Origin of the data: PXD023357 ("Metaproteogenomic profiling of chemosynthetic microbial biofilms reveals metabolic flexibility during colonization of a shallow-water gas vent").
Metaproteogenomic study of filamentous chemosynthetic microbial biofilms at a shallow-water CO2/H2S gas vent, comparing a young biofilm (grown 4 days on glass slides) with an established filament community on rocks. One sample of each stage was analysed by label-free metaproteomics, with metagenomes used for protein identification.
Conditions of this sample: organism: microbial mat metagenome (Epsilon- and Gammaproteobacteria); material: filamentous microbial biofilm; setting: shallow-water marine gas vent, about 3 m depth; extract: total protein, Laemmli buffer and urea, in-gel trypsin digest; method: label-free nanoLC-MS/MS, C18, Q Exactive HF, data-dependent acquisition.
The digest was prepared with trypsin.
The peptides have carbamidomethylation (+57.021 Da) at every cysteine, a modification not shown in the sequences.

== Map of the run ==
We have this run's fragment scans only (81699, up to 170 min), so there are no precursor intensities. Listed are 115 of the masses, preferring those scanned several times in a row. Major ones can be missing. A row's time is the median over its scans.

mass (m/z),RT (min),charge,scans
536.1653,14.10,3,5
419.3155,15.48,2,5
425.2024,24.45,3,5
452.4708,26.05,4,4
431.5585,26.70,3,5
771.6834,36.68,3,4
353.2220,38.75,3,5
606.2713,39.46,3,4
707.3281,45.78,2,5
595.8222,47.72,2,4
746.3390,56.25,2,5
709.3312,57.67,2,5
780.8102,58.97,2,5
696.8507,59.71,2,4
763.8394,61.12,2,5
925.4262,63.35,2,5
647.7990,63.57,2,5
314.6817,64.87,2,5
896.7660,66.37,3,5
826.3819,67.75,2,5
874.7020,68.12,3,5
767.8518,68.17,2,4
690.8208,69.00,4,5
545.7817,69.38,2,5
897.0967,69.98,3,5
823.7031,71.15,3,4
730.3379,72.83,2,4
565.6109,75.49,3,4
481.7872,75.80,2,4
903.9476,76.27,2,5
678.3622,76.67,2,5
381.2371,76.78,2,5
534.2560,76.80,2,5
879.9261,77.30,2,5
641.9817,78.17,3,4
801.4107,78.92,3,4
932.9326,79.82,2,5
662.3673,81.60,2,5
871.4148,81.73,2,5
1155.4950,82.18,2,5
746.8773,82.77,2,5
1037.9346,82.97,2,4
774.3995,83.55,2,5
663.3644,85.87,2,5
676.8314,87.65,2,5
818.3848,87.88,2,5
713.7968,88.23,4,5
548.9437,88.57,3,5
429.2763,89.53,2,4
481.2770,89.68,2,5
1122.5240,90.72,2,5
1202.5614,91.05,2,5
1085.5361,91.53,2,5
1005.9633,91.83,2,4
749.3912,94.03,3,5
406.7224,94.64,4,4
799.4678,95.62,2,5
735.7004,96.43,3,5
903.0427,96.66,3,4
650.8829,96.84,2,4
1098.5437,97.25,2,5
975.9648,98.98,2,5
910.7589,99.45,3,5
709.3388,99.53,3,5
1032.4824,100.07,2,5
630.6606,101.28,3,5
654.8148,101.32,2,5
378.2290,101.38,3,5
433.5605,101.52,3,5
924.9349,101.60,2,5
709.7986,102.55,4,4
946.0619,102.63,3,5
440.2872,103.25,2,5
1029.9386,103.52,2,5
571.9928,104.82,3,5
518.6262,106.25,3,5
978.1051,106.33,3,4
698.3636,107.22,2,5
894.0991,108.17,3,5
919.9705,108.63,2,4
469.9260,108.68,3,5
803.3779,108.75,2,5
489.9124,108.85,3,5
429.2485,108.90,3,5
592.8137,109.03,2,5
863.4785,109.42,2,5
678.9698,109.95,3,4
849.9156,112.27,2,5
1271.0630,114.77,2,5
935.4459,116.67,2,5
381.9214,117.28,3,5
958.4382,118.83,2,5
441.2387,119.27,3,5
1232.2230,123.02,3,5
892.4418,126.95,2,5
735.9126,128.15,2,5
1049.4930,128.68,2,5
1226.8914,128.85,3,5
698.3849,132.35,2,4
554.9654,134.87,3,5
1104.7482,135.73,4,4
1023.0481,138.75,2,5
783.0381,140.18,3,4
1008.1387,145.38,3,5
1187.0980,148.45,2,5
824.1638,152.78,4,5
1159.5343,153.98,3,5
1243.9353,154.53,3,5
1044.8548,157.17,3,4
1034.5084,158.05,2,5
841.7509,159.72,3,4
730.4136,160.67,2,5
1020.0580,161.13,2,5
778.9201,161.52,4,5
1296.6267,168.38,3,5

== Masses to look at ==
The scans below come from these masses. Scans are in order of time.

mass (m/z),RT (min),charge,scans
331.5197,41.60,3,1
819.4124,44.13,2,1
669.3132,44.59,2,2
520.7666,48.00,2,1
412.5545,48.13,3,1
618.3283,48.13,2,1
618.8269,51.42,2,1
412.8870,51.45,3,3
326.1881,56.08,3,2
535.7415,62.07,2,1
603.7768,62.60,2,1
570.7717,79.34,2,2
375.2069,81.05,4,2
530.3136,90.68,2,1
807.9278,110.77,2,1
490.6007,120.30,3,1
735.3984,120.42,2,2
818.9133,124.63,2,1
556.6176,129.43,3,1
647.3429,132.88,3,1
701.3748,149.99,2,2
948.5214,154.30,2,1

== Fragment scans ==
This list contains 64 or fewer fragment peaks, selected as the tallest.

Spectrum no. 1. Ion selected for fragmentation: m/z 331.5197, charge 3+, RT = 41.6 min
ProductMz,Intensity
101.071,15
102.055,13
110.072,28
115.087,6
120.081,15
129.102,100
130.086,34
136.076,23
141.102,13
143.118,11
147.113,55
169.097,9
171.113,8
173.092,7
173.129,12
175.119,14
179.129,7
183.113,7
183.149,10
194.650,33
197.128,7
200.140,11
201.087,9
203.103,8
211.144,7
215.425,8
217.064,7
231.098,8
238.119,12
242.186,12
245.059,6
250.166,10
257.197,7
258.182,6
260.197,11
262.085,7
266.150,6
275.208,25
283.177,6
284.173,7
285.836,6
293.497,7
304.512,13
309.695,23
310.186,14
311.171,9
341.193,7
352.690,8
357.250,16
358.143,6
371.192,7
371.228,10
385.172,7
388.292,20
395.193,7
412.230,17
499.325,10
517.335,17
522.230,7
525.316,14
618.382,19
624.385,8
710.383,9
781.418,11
Explained peaks: y1 +K (147.113); y2 +K (275.208); y3 +L (388.292); y3++ (194.650); y4 +E (517.335); y5 +T (618.382); y5++ (309.695); b2 +M[+15.9949]N (262.085); y1-H2O (129.102); y1-NH3 (130.086); y2-H2O (257.197); y2-NH3 (258.182); y4-H2O (499.325); y4-H2O++ (250.166); b2-NH3 (245.059); b3-CH4SO (311.171); b3-NH3 (358.143); parent-CH4SO+++ (310.186); int ELK (371.228); immonium E (102.055)
What it could be:
1. M[+15.9949]NLTELKK, probability 0.99
Probable co-eluting peptide: VAAEVIAGHK (3+, m/z 332.19): b2 (171.113); y2 (284.173); y3 (341.193); b4 (371.192); y4 (412.230); y5 (525.316); y6 (624.385)

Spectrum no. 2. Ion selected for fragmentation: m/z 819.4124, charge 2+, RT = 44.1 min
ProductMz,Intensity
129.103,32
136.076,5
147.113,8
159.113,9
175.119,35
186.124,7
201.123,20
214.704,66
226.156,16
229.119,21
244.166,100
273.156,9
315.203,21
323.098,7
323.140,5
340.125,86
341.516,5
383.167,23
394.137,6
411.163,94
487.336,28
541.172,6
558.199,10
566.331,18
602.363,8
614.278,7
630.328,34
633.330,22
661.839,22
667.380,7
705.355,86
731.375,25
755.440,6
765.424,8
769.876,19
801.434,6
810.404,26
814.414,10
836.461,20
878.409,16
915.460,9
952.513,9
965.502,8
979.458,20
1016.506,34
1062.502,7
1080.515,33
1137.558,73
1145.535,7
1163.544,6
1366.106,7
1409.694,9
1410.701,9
Explained peaks: y1 +R (175.119); y4 +AIK (487.336); y5 +D (602.363); y6 +Y (765.424); y7 +A (836.461); y8 +E (965.502); y10 +GD (1137.558); y11++ +K (633.330); y12++ +G (661.839); y13 +S (1409.694); y13++ (705.355); y14++ +E (769.876); b2 +VE (229.119); a2 (201.123); parent-H2O++ (810.404); int SGK (273.156); immonium Y (136.076); y13 M+1 (1410.701)
What it could be:
1. VESGKGDEAYDAIKR, probability 0.99

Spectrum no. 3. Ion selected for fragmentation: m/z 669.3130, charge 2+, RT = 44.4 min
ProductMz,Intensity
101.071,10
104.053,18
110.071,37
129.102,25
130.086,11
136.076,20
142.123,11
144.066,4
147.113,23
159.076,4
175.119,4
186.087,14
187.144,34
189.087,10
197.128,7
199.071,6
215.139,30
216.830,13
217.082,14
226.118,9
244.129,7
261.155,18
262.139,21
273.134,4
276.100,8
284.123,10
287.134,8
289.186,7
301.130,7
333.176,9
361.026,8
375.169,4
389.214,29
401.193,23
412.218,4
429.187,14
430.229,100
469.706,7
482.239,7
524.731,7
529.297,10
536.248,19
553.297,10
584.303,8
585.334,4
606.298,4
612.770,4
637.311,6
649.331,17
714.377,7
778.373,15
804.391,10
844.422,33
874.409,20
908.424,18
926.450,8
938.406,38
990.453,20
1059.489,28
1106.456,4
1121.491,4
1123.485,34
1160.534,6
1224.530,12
Explained peaks: y1 +K (147.113); y2 +D (262.139); y8 (908.424); b4 (429.187); y1-H2O (129.102); y1-NH3 (130.086); y2-H2O (244.129); y3-H2O (375.169); y8-CH4SO (844.422); a2 (101.071); a4 (401.193); immonium M (104.053); immonium H (110.071); immonium Y (136.076)
What it could be:
1. GAYHPVM[+15.9949]ATMDK with an M+1 precursor, probability 0.35
2. KDSDKPMM[+15.9949]AGNK, probability 0.20
The fragments do not clearly separate these candidates.

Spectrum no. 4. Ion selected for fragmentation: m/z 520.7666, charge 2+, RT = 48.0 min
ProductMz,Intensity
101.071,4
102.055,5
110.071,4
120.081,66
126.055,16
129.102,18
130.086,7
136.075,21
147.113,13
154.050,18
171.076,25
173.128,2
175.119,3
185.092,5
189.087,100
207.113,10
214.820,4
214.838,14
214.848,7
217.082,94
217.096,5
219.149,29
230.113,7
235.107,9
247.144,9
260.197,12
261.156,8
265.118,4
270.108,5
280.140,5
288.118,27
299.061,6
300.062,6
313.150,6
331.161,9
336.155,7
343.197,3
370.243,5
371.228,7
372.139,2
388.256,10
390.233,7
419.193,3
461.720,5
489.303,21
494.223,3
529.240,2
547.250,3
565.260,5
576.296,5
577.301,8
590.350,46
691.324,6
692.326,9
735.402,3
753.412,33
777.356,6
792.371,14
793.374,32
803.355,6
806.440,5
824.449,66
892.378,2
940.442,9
Explained peaks: y1 +K (147.113); y2 +L (260.197); y3 +Q (388.256); y4 +T (489.303); y5 +T (590.350); y6 +Y (753.412); y7 +A (824.449); b2 +SE (217.082); b3 +A (288.118); y1-H2O (129.102); y1-NH3 (130.086); y3-H2O (370.243); y3-NH3 (371.228); y6-H2O (735.402); y7-H2O (806.440); b3-H2O (270.108); a2 (189.087); int AY-CO (207.113); int TQ (230.113); int AY (235.107); int YT (265.118); int TTQ-H2O (313.150); int TTQ (331.161); int AYT (336.155); int TQL (343.197); int YTTQ (494.223); immonium Q (101.071); immonium E (102.055); immonium Y (136.075)
What it could be:
1. SEAYTTQLK, probability 0.99

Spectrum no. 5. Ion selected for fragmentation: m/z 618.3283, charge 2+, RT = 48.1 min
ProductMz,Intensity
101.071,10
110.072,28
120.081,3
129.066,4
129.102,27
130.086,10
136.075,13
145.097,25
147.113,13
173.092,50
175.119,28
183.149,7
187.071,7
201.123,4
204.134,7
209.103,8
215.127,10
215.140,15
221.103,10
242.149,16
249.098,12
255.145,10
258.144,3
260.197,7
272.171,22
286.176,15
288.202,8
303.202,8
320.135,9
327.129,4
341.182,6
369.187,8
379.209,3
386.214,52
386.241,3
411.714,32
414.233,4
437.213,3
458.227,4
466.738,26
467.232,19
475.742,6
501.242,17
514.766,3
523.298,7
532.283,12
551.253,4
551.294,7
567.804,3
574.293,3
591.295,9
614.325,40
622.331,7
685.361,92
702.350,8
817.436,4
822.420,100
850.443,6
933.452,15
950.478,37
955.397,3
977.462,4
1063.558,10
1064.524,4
Explained peaks: y1 +R (175.119); y2 +P (272.171); y3 +N (386.214); y4 +D (501.242); y5 +L (614.325); y6 +A (685.361); y7 +H (822.420); y7++ (411.714); y8 +Q (950.478); y8++ (475.742); y9 +I (1063.558); y9++ (532.283); y10++ +A (567.804); b2 +TA (173.092); b3 +I (286.176); b4 +Q (414.233); b5 +H (551.294); b6 +A (622.331); b8 +LD (850.443); y2-NH3 (255.145); y3-NH3 (369.187); y8-NH3 (933.452); y8-H2O++ (466.738); y8-NH3++ (467.232); a2 (145.097); a4 (386.241); a5 (523.298); int HA (209.103); int IQ (242.149); int DNP (327.129); int IQH (379.209); int HALD (437.213); immonium Q (101.071); immonium H (110.072)
What it could be:
1. TAIQHALDNPR, probability 0.99

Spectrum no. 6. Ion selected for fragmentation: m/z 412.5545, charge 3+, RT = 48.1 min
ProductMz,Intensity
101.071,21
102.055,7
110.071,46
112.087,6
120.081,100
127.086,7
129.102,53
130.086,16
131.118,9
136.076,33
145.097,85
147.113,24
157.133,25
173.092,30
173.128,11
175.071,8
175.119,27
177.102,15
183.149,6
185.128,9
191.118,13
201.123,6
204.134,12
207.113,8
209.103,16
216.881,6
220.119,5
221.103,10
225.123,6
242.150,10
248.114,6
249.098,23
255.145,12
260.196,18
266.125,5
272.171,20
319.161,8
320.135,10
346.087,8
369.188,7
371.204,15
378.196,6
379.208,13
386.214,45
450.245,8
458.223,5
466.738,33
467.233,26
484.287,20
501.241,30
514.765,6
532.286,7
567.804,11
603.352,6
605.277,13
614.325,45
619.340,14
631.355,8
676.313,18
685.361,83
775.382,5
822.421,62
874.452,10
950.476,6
The same neutral mass as scan 5, at another charge and at about the same time. Recurring here: scan 5's y3, y4, y5, y6, y7, y8, y9++ and y10++.
Explained peaks: y1 +R (175.119); y2 +P (272.171); y3 +N (386.214); y4 +D (501.241); y5 +L (614.325); y6 +A (685.361); y7 +H (822.421); y8 +Q (950.476); y9++ +I (532.286); y10++ +A (567.804); b2 +TA (173.092); y2-NH3 (255.145); y3-NH3 (369.188); y8-H2O++ (466.738); y8-NH3++ (467.233); a2 (145.097); int AI-CO (157.133); int AI (185.128); int HA (209.103); int IQ (242.150); int QH (266.125); int IQH (379.208); int AIQH (450.245); immonium Q (101.071); immonium H (110.071); immonium R-NH3 (112.087)
What it could be:
1. TAIQHALDNPR, probability 0.99

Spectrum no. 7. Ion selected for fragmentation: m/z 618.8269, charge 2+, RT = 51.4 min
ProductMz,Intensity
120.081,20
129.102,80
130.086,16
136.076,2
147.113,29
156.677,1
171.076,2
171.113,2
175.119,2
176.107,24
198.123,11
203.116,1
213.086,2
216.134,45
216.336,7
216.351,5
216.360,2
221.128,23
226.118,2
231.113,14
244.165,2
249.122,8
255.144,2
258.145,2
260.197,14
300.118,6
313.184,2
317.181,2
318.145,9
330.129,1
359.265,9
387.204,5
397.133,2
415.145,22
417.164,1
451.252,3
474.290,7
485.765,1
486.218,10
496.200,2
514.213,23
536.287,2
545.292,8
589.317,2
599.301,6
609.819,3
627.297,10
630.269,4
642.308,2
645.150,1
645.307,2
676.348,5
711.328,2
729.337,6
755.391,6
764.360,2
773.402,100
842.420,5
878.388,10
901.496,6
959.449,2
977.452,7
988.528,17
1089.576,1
Explained peaks: y1 +K (147.113); y2 +L (260.197); y3 +V (359.265); y4 +D (474.290); y5 +D (589.317); y6 +S (676.348); y7 +P (773.402); y7++ (387.204); y8 +K (901.496); y8++ (451.252); y9 +S (988.528); y10 +T (1089.576); y10++ (545.292); b2 +FT (249.122); b8 (878.388); b9 +V (977.452); y1-H2O (129.102); y1-NH3 (130.086); y7-H2O (755.391); y9-H2O++ (485.765); y10-H2O++ (536.287); b2-H2O (231.113); b3-H2O (318.145); b9-H2O (959.449); a2 (221.128); parent-H2O++ (609.819); int SK-H2O (198.123); int SK (216.134); int PSD (300.118); int SKP (313.184); int TSK (317.181); int DDV (330.129); int PSDD (415.145); int SDDV (417.164); int PSDDV (514.213); int PSDDVL (627.297); immonium F (120.081)
What it could be:
1. FTSKPSDDVLK, probability 0.99

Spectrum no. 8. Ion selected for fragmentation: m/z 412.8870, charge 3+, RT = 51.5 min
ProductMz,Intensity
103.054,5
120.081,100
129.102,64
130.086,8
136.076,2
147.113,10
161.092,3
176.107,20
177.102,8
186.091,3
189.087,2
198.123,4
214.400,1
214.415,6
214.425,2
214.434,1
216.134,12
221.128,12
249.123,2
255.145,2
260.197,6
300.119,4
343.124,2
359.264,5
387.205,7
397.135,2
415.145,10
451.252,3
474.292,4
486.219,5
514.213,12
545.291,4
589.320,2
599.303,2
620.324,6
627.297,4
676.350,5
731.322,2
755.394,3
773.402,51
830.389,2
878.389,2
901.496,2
The same neutral mass as scan 7, at another charge and at about the same time. The peaks in common include scan 7's y4, y5, y6, y7, y7++, y8, y8++ and y10++.
Explained peaks: y1 +K (147.113); y2 +L (260.197); y3 +V (359.264); y4 +D (474.292); y5 +D (589.320); y6 +S (676.350); y7 +P (773.402); y7++ (387.205); y8 +K (901.496); y8++ (451.252); y10++ +TS (545.291); b2 +FT (249.123); b8 (878.389); y1-H2O (129.102); y1-NH3 (130.086); y7-H2O (755.394); a2 (221.128); int TS-CO (161.092); int TS (189.087); int SK-H2O (198.123); int SK (216.134); int PSD (300.119); int PSDD (415.145); int PSDDV (514.213); int PSDDVL (627.297); immonium F (120.081)
What it could be:
1. FTSKPSDDVLK, probability 0.99

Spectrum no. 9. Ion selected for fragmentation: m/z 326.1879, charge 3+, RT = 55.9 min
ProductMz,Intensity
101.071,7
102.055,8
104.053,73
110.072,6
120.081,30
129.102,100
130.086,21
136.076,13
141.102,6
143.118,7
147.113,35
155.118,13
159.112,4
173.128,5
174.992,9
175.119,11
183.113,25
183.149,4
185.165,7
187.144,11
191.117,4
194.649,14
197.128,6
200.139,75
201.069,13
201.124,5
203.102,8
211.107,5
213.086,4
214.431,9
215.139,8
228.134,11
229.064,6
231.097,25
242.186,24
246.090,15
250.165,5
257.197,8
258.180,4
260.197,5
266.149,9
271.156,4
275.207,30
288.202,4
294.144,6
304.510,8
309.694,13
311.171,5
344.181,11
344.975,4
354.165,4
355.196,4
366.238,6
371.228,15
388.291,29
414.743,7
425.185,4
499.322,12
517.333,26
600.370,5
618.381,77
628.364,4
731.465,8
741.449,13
Compared with scan 1, the neutral mass is about 16.00 Da lighter. Recurring here: that scan's y1, y2, y3, y3++, y4, y5 and y5++. Shifted by that mass: that scan's b2 to 246.090.
Explained peaks: y1 +K (147.113); y2 +K (275.207); y3 +L (388.291); y3++ (194.649); y4 +E (517.333); y5 +T (618.381); y5++ (309.694); y6 +L (731.465); y6++ (366.238); b2 +MN (246.090); y1-H2O (129.102); y1-NH3 (130.086); y2-H2O (257.197); y2-NH3 (258.180); y4-H2O (499.322); y4-H2O++ (250.165); y5-H2O (600.370); y7-NH3++ (414.743); b2-NH3 (229.064); int LT-CO (187.144); int LT-H2O (197.128); int NL-CO (200.139); int TE-CO (203.102); int TE-H2O (213.086); int LT (215.139); int NL (228.134); int TE (231.097); int LK (242.186); int LTE (344.181); int ELK (371.228); immonium E (102.055); immonium M (104.053)
What it could be:
1. MNLTELKK, probability 0.99

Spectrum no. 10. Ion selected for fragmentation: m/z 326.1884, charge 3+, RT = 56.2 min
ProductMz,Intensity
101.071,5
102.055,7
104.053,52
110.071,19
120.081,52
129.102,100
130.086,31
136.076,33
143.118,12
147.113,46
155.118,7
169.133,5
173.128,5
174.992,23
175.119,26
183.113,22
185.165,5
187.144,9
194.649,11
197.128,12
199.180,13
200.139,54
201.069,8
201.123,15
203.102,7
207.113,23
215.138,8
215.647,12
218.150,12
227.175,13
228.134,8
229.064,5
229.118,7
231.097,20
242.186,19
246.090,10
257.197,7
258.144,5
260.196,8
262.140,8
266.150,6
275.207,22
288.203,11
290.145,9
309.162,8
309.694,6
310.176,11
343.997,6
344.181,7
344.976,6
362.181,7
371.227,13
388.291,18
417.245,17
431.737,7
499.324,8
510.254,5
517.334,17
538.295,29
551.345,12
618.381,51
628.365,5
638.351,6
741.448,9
Same precursor as scan 9 and at about the same time. Recurring here: scan 9's b2, y1, y2, y3, y3++, y4, y5 and y5++.
Explained peaks: y1 +K (147.113); y2 +K (275.207); y3 +L (388.291); y3++ (194.649); y4 +E (517.334); y5 +T (618.381); y5++ (309.694); b2 +MN (246.090); y1-H2O (129.102); y1-NH3 (130.086); y2-H2O (257.197); y4-H2O (499.324); b2-NH3 (229.064); int LTE (344.181); int ELK (371.227); immonium E (102.055); immonium M (104.053)
What it could be:
1. MNLTELKK, probability 0.99

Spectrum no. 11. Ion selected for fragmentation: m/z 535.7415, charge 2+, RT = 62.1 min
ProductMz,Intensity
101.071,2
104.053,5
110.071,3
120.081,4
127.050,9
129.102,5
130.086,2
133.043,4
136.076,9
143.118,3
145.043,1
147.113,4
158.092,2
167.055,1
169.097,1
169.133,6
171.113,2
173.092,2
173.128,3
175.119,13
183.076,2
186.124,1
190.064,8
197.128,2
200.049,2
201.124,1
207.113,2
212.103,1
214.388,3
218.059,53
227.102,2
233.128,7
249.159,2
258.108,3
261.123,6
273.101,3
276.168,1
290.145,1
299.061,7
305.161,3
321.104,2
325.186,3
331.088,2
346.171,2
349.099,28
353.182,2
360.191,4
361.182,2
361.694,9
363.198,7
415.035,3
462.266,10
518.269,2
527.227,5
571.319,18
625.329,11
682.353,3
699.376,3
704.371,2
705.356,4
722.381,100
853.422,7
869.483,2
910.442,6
Explained peaks: y1 +R (175.119); y2 +T (276.168); y3 +S (363.198); y4 +V (462.266); y5 +Y (625.329); y6 +P (722.381); y6++ (361.694); y7 +M (853.422); y8 +G (910.442); b2 +CG (218.059); b3 +M (349.099); y1-NH3 (158.092); y3-NH3 (346.171); y6-H2O (704.371); y6-NH3 (705.356); y6-NH3++ (353.182); b2-H2O (200.049); b3-H2O (331.088); a1 (133.043); a2 (190.064); a3 (321.104); parent-NH3++ (527.227); int PY-CO (233.128); int PY (261.123); int PYV (360.191); immonium M (104.053); immonium Y (136.076)
What it could be:
1. CGMPYVSTR, probability 0.99

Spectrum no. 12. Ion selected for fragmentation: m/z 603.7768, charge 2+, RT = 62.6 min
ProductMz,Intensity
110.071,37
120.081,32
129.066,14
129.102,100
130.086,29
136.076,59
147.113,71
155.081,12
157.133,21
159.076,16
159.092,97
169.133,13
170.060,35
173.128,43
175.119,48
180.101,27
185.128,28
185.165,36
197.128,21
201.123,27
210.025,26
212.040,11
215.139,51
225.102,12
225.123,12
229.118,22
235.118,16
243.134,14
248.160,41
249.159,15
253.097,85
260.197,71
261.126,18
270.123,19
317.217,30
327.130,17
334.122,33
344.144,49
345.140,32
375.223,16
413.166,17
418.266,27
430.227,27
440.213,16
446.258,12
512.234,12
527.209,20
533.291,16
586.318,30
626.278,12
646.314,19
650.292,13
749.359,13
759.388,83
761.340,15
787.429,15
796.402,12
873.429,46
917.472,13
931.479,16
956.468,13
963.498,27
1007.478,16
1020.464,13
Explained peaks: y1 +K (147.113); y4 +AIS (418.266); y5 +D (533.291); y7 +PQ[+0.9840] (759.388); y8 +N (873.429); y9 +M[+15.9949] (1020.464); b2 +WM[+15.9949] (334.122); y1-H2O (129.102); y1-NH3 (130.086); y9-CH4SO (956.468); b2-CH4SO (270.123); b4-H2O (527.209); int PQ[+0.9840]DA (413.166); immonium W (159.092)
What it could be:
1. WM[+15.9949]NPQ[+0.9840]DAISK, probability 0.95

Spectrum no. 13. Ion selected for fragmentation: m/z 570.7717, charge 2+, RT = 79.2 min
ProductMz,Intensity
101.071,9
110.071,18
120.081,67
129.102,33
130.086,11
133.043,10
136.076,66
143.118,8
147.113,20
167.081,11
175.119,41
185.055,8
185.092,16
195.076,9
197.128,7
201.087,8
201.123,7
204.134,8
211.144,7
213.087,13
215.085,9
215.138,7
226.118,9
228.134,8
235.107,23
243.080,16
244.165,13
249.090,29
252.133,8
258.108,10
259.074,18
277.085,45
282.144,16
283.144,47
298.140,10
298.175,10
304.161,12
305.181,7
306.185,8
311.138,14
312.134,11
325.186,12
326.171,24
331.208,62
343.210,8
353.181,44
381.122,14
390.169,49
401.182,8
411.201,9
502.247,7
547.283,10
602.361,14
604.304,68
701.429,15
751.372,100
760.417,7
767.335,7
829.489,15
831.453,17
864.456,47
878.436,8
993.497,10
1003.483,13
Explained peaks: y1 +R (175.119); y3 +GV (331.208); y5 +TD (547.283); y6 +G (604.304); y7 +F (751.372); y8 +L (864.456); y9 +E (993.497); b2 +M[+15.9949]E (277.085); b3 +L (390.169); b2-CH4SO (213.087); b2-H2O (259.074); b3-CH4SO (326.171); a2 (249.090); immonium F (120.081)
What it could be:
1. M[+15.9949]ELFGTDGVR, probability 0.99

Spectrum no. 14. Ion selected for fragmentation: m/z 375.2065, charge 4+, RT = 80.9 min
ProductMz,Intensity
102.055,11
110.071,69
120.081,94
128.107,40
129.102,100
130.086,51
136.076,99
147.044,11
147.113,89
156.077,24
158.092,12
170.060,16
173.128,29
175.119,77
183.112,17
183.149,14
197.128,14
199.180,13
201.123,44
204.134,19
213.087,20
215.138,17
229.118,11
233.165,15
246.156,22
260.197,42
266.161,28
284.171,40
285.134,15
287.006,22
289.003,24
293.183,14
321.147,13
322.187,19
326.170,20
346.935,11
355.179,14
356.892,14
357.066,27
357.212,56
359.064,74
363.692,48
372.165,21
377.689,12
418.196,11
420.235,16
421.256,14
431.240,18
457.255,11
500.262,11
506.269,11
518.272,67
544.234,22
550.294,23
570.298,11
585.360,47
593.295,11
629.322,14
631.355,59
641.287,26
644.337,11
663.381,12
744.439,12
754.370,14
Explained peaks: y1 +K (147.113); y2 +H (284.171); y3 +F (431.240); y4 +S (518.272); y5 +L (631.355); y6 +I (744.439); y11++ (644.337); y12++++ +P (346.935); b3 +LPN[+0.9840] (326.170); b7 (754.370); b7++ (377.689); y1-H2O (129.102); y1-NH3 (130.086); y2-H2O (266.161); y4-H2O (500.262); a2 (183.149); int SFH (372.165); int PN[+0.9840]GKNE (641.287); immonium E (102.055); immonium H (110.071); immonium F (120.081)
What it could be:
1. LPN[+0.9840]GKNEILSFHK, probability 0.90
2. LPNGKN[+0.9840]EILSFHK, probability 0.05
The doubt is over which residue is modified.

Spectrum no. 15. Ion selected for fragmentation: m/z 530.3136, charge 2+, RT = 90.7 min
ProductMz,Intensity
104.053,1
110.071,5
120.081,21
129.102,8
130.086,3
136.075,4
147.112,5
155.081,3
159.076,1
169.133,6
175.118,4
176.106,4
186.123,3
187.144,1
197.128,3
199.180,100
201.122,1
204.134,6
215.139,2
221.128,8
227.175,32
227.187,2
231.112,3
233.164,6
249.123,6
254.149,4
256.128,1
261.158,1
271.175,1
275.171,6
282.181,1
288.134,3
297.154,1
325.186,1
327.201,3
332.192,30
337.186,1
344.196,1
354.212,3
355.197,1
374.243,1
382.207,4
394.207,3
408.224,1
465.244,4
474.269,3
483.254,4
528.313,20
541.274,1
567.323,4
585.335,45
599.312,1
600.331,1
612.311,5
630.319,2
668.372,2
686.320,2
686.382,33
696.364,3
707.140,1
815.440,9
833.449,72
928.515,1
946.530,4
Explained peaks: y1 +K (147.112); y2 +G (204.134); y3 +A (275.171); y4 +G (332.192); y6 +PV (528.313); y7 +G (585.335); y8 +T (686.382); y9 +F (833.449); y10 +I (946.530); b2 +II (227.175); b3 +F (374.243); y1-H2O (129.102); y1-NH3 (130.086); y2-H2O (186.123); y8-H2O (668.372); y9-H2O (815.440); y9-H2O++ (408.224); y10-H2O (928.515); a2 (199.180); int GP (155.081); int TG (159.076); int PV-CO (169.133); int PV (197.128); int FT-CO (221.128); int FT-H2O (231.112); int IF-CO (233.164); int FT (249.123); int GPV (254.149); int TGP (256.128); int IF (261.158); int PVGA (325.186); int TGPV (355.197); int PVGAG (382.207); immonium F (120.081)
What it could be:
1. IIFTGPVGAGK, probability 0.99

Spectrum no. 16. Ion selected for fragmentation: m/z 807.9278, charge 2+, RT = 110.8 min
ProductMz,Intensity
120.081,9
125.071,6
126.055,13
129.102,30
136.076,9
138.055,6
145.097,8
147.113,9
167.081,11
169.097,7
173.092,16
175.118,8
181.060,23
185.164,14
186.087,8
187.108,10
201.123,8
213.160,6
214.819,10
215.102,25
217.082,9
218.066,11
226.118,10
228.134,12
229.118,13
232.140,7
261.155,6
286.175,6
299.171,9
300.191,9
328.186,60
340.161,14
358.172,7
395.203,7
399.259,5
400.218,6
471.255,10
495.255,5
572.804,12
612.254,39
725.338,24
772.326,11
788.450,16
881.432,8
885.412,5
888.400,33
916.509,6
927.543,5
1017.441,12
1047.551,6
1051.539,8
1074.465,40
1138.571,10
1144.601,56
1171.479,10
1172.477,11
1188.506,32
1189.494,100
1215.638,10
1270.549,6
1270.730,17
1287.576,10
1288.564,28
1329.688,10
Explained peaks: y1 +K (147.113); y8 (788.450); y9 +Q (916.509); y10 +M (1047.551); y11 +P (1144.601); y11++ (572.804); y12 +A (1215.638); y13 +N (1329.688); b2 +TA (173.092); b3 +I (286.175); b4 +N (400.218); b5 +A (471.255); y1-H2O (129.102); a2 (145.097)
What it could be:
1. TAINAPMQGTAADIIK, probability 0.99

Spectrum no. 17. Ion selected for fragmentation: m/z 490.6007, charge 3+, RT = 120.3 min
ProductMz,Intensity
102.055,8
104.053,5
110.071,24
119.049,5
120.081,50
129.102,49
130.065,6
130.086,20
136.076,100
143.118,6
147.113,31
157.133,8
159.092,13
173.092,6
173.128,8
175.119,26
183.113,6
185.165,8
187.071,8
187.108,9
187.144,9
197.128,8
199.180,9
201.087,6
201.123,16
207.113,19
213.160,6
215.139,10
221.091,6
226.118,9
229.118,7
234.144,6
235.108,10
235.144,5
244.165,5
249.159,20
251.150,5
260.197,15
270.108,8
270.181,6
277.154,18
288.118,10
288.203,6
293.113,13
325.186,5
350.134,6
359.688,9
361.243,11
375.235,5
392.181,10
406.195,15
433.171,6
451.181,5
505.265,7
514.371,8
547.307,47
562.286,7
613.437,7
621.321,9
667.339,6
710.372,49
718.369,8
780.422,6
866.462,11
Explained peaks: y1 +K (147.113); y2 +I (260.197); y3 +T (361.243); y5 +GE (547.307); y6 +Y (710.372); y8 +GV (866.462); b2 +LY (277.154); b3 +E (406.195); b4 +V (505.265); y1-H2O (129.102); y1-NH3 (130.086); a2 (249.159); int GET-H2O (270.108); int GET (288.118); int YGE (350.134); int YEV (392.181); int YGET (451.181); immonium E (102.055); immonium Y (136.076)
What it could be:
1. LYEVVGVYGETIK, probability 0.99

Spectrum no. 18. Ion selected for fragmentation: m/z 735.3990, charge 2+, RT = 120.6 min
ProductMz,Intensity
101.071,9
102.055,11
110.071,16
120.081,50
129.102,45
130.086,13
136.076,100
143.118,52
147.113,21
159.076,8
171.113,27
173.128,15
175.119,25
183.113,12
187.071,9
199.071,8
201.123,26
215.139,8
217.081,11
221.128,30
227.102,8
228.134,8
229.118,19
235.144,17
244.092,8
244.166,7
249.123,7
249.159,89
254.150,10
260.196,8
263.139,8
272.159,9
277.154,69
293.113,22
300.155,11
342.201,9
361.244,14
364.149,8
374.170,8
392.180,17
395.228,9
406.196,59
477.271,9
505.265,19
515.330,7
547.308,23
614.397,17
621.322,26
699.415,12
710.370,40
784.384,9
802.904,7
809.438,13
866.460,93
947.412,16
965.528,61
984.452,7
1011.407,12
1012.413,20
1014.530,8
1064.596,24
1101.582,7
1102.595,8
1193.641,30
Same neutral mass as scan 17, at another charge and at about the same time. Shared peaks include that scan's b3, b4, y1, y2, y3, y5, y6 and y8.
Explained peaks: y1 +K (147.113); y2 +I (260.196); y3 +T (361.244); y5 +GE (547.308); y6 +Y (710.370); y7 +V (809.438); y8 +G (866.460); y9 +V (965.528); y10 +V (1064.596); y11 +E (1193.641); b2 +LY (277.154); b3 +E (406.196); b4 +V (505.265); y1-H2O (129.102); y1-NH3 (130.086); a2 (249.159); a4 (477.271); int GE-CO (159.076); int GE (187.071); int EV-CO (201.123); int TI (215.139); int EV (229.118); int VY-CO (235.144); int VY (263.139); int YE (293.113); int YEV-H2O (374.170); int YEV (392.180); immonium E (102.055); immonium Y (136.076)
What it could be:
1. LYEVVGVYGETIK, probability 0.99

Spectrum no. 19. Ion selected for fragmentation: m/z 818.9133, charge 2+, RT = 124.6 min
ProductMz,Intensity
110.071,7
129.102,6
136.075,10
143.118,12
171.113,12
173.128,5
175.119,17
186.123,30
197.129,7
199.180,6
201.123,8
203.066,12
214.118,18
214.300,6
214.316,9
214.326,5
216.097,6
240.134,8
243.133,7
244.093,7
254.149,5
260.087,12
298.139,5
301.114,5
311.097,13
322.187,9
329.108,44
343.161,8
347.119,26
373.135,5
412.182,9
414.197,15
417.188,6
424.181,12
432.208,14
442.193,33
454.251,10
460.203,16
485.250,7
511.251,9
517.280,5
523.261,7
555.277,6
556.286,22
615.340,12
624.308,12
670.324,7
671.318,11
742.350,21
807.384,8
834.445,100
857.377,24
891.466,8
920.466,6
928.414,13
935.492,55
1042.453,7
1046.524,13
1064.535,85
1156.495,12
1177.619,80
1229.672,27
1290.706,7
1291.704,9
Explained peaks: y1 +R (175.119); y2 +F (322.187); y4 +SN (523.261); y5 +T (624.308); y7 +PI (834.445); y8 +T (935.492); y9 +E (1064.535); y10 +I (1177.619); y11 +I (1290.706); b2 +SD (203.066); b3 +G (260.087); b4 +S (347.119); b5 +I (460.203); y9-H2O (1046.524); b4-H2O (329.108); b5-H2O (442.193); b6-H2O (555.277); a5 (432.208); int SI-CO (173.128); int SI (201.123); int IE (243.133); y11 M+1 (1291.704)
What it could be:
1. SDGSIIETPITSNFR, probability 0.99

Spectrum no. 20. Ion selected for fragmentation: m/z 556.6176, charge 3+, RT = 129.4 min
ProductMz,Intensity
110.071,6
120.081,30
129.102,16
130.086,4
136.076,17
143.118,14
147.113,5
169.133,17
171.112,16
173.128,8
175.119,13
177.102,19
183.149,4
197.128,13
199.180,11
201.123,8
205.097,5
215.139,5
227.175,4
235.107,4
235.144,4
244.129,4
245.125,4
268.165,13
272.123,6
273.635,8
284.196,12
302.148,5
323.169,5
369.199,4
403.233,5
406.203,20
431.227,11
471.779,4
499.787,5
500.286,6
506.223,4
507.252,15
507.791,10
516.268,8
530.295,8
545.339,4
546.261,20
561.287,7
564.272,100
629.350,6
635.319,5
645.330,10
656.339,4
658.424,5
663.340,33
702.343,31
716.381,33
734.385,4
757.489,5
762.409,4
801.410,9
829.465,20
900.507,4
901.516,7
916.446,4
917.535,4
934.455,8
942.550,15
Explained peaks: y1 +R (175.119); y4 +GSS (406.203); y5 +T (507.252); y6 +G (564.272); y7 +V (663.340); y8 +V (762.409); y10 +GD (934.455); b2 +GF (205.097); b3 +P (302.148); b6 +VAY (635.319); b7 +V (734.385); y2-NH3 (245.125); y6-H2O (546.261); y6-H2O++ (273.635); y7-H2O (645.330); y7-H2O++ (323.169); y10-H2O (916.446); b7-H2O (716.381); a2 (177.102); int VA-CO (143.118); int PV-CO (169.133); int VA (171.112); int PV (197.128); int AY (235.107); int PVA (268.165); int VGD (272.123); int PVAY (431.227); int PVAYV (530.295); immonium F (120.081); immonium Y (136.076)
What it could be:
1. GFPVAYVGDVVGTGSSR, probability 0.99

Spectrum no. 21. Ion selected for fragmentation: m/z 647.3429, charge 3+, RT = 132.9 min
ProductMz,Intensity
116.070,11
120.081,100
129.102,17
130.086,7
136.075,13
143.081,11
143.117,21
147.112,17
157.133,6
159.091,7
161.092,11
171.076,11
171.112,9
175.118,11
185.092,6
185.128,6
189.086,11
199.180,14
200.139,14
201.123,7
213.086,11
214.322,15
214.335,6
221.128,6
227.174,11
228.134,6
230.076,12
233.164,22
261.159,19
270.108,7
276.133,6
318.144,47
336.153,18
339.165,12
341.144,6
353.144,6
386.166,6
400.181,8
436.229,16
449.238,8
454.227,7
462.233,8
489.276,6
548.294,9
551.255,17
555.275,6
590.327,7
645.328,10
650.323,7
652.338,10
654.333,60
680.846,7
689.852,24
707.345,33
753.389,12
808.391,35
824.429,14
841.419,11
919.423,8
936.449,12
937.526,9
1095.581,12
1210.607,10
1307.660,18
Explained peaks: y1 +K (147.112); y3 +WE (462.233); y4 +K (590.327); y5 +Y (753.389); y6 +A (824.429); y9 +GTL (1095.581); y9++ (548.294); y10 +D (1210.607); y11 +P (1307.660); y11++ (654.333); y12++ +A (689.852); b2 +ST (189.086); b3 +F (336.153); b4 +L (449.238); y1-H2O (129.102); y1-NH3 (130.086); y11-H2O++ (645.328); y12-H2O++ (680.846); b2-H2O (171.076); b3-H2O (318.144); a2 (161.092); int IA-CO (157.133); int PD-CO (185.092); int IA (185.128); int LI-CO (199.180); int PD (213.086); int LI (227.174); int FL-CO (233.164); int FL (261.159); int PDG (270.108); int APDG (341.144); int PDGTLA (555.275); immonium F (120.081); immonium Y (136.075); immonium W (159.091)
What it could be:
1. STFLIAPDGTLAYKWEK, probability 0.99

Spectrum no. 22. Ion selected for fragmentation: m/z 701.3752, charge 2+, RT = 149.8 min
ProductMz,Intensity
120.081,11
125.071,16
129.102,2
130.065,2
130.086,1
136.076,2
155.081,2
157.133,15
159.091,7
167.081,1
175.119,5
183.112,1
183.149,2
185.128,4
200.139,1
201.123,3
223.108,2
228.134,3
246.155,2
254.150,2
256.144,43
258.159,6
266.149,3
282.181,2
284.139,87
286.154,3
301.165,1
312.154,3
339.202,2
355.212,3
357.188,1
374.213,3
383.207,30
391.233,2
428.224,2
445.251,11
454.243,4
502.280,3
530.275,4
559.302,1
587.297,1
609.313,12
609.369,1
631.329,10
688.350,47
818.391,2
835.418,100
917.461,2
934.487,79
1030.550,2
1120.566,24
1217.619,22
Explained peaks: y1 +R (175.119); y2 +A (246.155); y3 +Q (374.213); y4 +A (445.251); y5 +W (631.329); y6 +G (688.350); y7 +F (835.418); y8 +V (934.487); y9 +W (1120.566); y10 +P (1217.619); y10++ (609.313); b2 +AI (185.128); b3 +P (282.181); y3-NH3 (357.188); y4-NH3 (428.224); y7-NH3 (818.391); y8-NH3 (917.461); a2 (157.133); int PW-CO (256.144); int WV-CO (258.159); int PW (284.139); int WV (286.154); int PWV (383.207); int PWVF (530.275); int PWVFG (587.297); immonium F (120.081); immonium W (159.091)
What it could be:
1. AIPWVFGWAQAR, probability 0.99

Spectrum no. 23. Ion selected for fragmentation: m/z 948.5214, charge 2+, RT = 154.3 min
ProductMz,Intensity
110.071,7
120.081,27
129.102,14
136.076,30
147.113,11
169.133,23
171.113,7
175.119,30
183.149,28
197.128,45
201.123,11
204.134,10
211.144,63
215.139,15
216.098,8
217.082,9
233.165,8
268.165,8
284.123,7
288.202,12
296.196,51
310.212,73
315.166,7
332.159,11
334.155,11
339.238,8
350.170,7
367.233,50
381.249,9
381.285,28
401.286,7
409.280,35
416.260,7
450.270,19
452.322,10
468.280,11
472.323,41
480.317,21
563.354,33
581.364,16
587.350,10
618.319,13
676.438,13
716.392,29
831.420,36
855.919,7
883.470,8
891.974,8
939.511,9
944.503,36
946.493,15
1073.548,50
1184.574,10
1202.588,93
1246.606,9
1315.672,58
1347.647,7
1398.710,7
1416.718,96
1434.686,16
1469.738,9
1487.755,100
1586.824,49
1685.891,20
Explained peaks: y2 +VR[+14.0157] (288.202); y3 +L (401.286); y4 +A (472.323); y5 +D (587.350); y6 +E (716.392); y7 +D (831.420); y8 +L (944.503); y9 +E (1073.548); y10 +E (1202.588); y11 +L (1315.672); y12 +T (1416.718); y13 +A (1487.755); y14 +V (1586.824); y15 +V (1685.891); y16++ +P (891.974); b2 +LP (211.144); b3 +V (310.212); b4 +V (409.280); b5 +A (480.317); b6 +T (581.364); y10-H2O (1184.574); y12-H2O (1398.710); y13-H2O (1469.738); y16-NH3++ (883.470); b6-H2O (563.354); b7-H2O (676.438); a2 (183.149); a4 (381.285); a5 (452.322); parent-H2O++ (939.511); int PV-CO (169.133); int VA (171.113); int PV (197.128); int TL (215.139); int PVV (296.196); int PVVA (367.233); int PVVAT (468.280)
What it could be:
1. LPVVATLEELDEDALVR[+14.0157], probability 0.30
2. LPVVATLEELDED[+14.0157]ALVR, probability 0.15
The doubt is over which residue is modified.

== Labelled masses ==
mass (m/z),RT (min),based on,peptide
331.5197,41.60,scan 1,M[+15.9949]NLTELKK
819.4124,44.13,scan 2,VESGKGDEAYDAIKR
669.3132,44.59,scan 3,GAYHPVM[+15.9949]ATMDK with an M+1 precursor (only a guess)
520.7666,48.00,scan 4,SEAYTTQLK
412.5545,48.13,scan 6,TAIQHALDNPR
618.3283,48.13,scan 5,TAIQHALDNPR
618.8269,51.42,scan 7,FTSKPSDDVLK
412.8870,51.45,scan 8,FTSKPSDDVLK
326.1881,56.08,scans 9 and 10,MNLTELKK
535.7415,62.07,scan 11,CGMPYVSTR
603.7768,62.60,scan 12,WM[+15.9949]NPQ[+0.9840]DAISK
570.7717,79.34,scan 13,M[+15.9949]ELFGTDGVR
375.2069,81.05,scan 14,LPN[+0.9840]GKNEILSFHK (site uncertain)
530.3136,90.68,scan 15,IIFTGPVGAGK
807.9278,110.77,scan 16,TAINAPMQGTAADIIK
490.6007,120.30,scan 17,LYEVVGVYGETIK
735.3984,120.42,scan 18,LYEVVGVYGETIK
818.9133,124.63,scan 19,SDGSIIETPITSNFR
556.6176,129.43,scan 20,GFPVAYVGDVVGTGSSR
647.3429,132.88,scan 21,STFLIAPDGTLAYKWEK
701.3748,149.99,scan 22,AIPWVFGWAQAR
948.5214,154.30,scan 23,LPVVATLEELDEDALVR[+14.0157] (only a guess)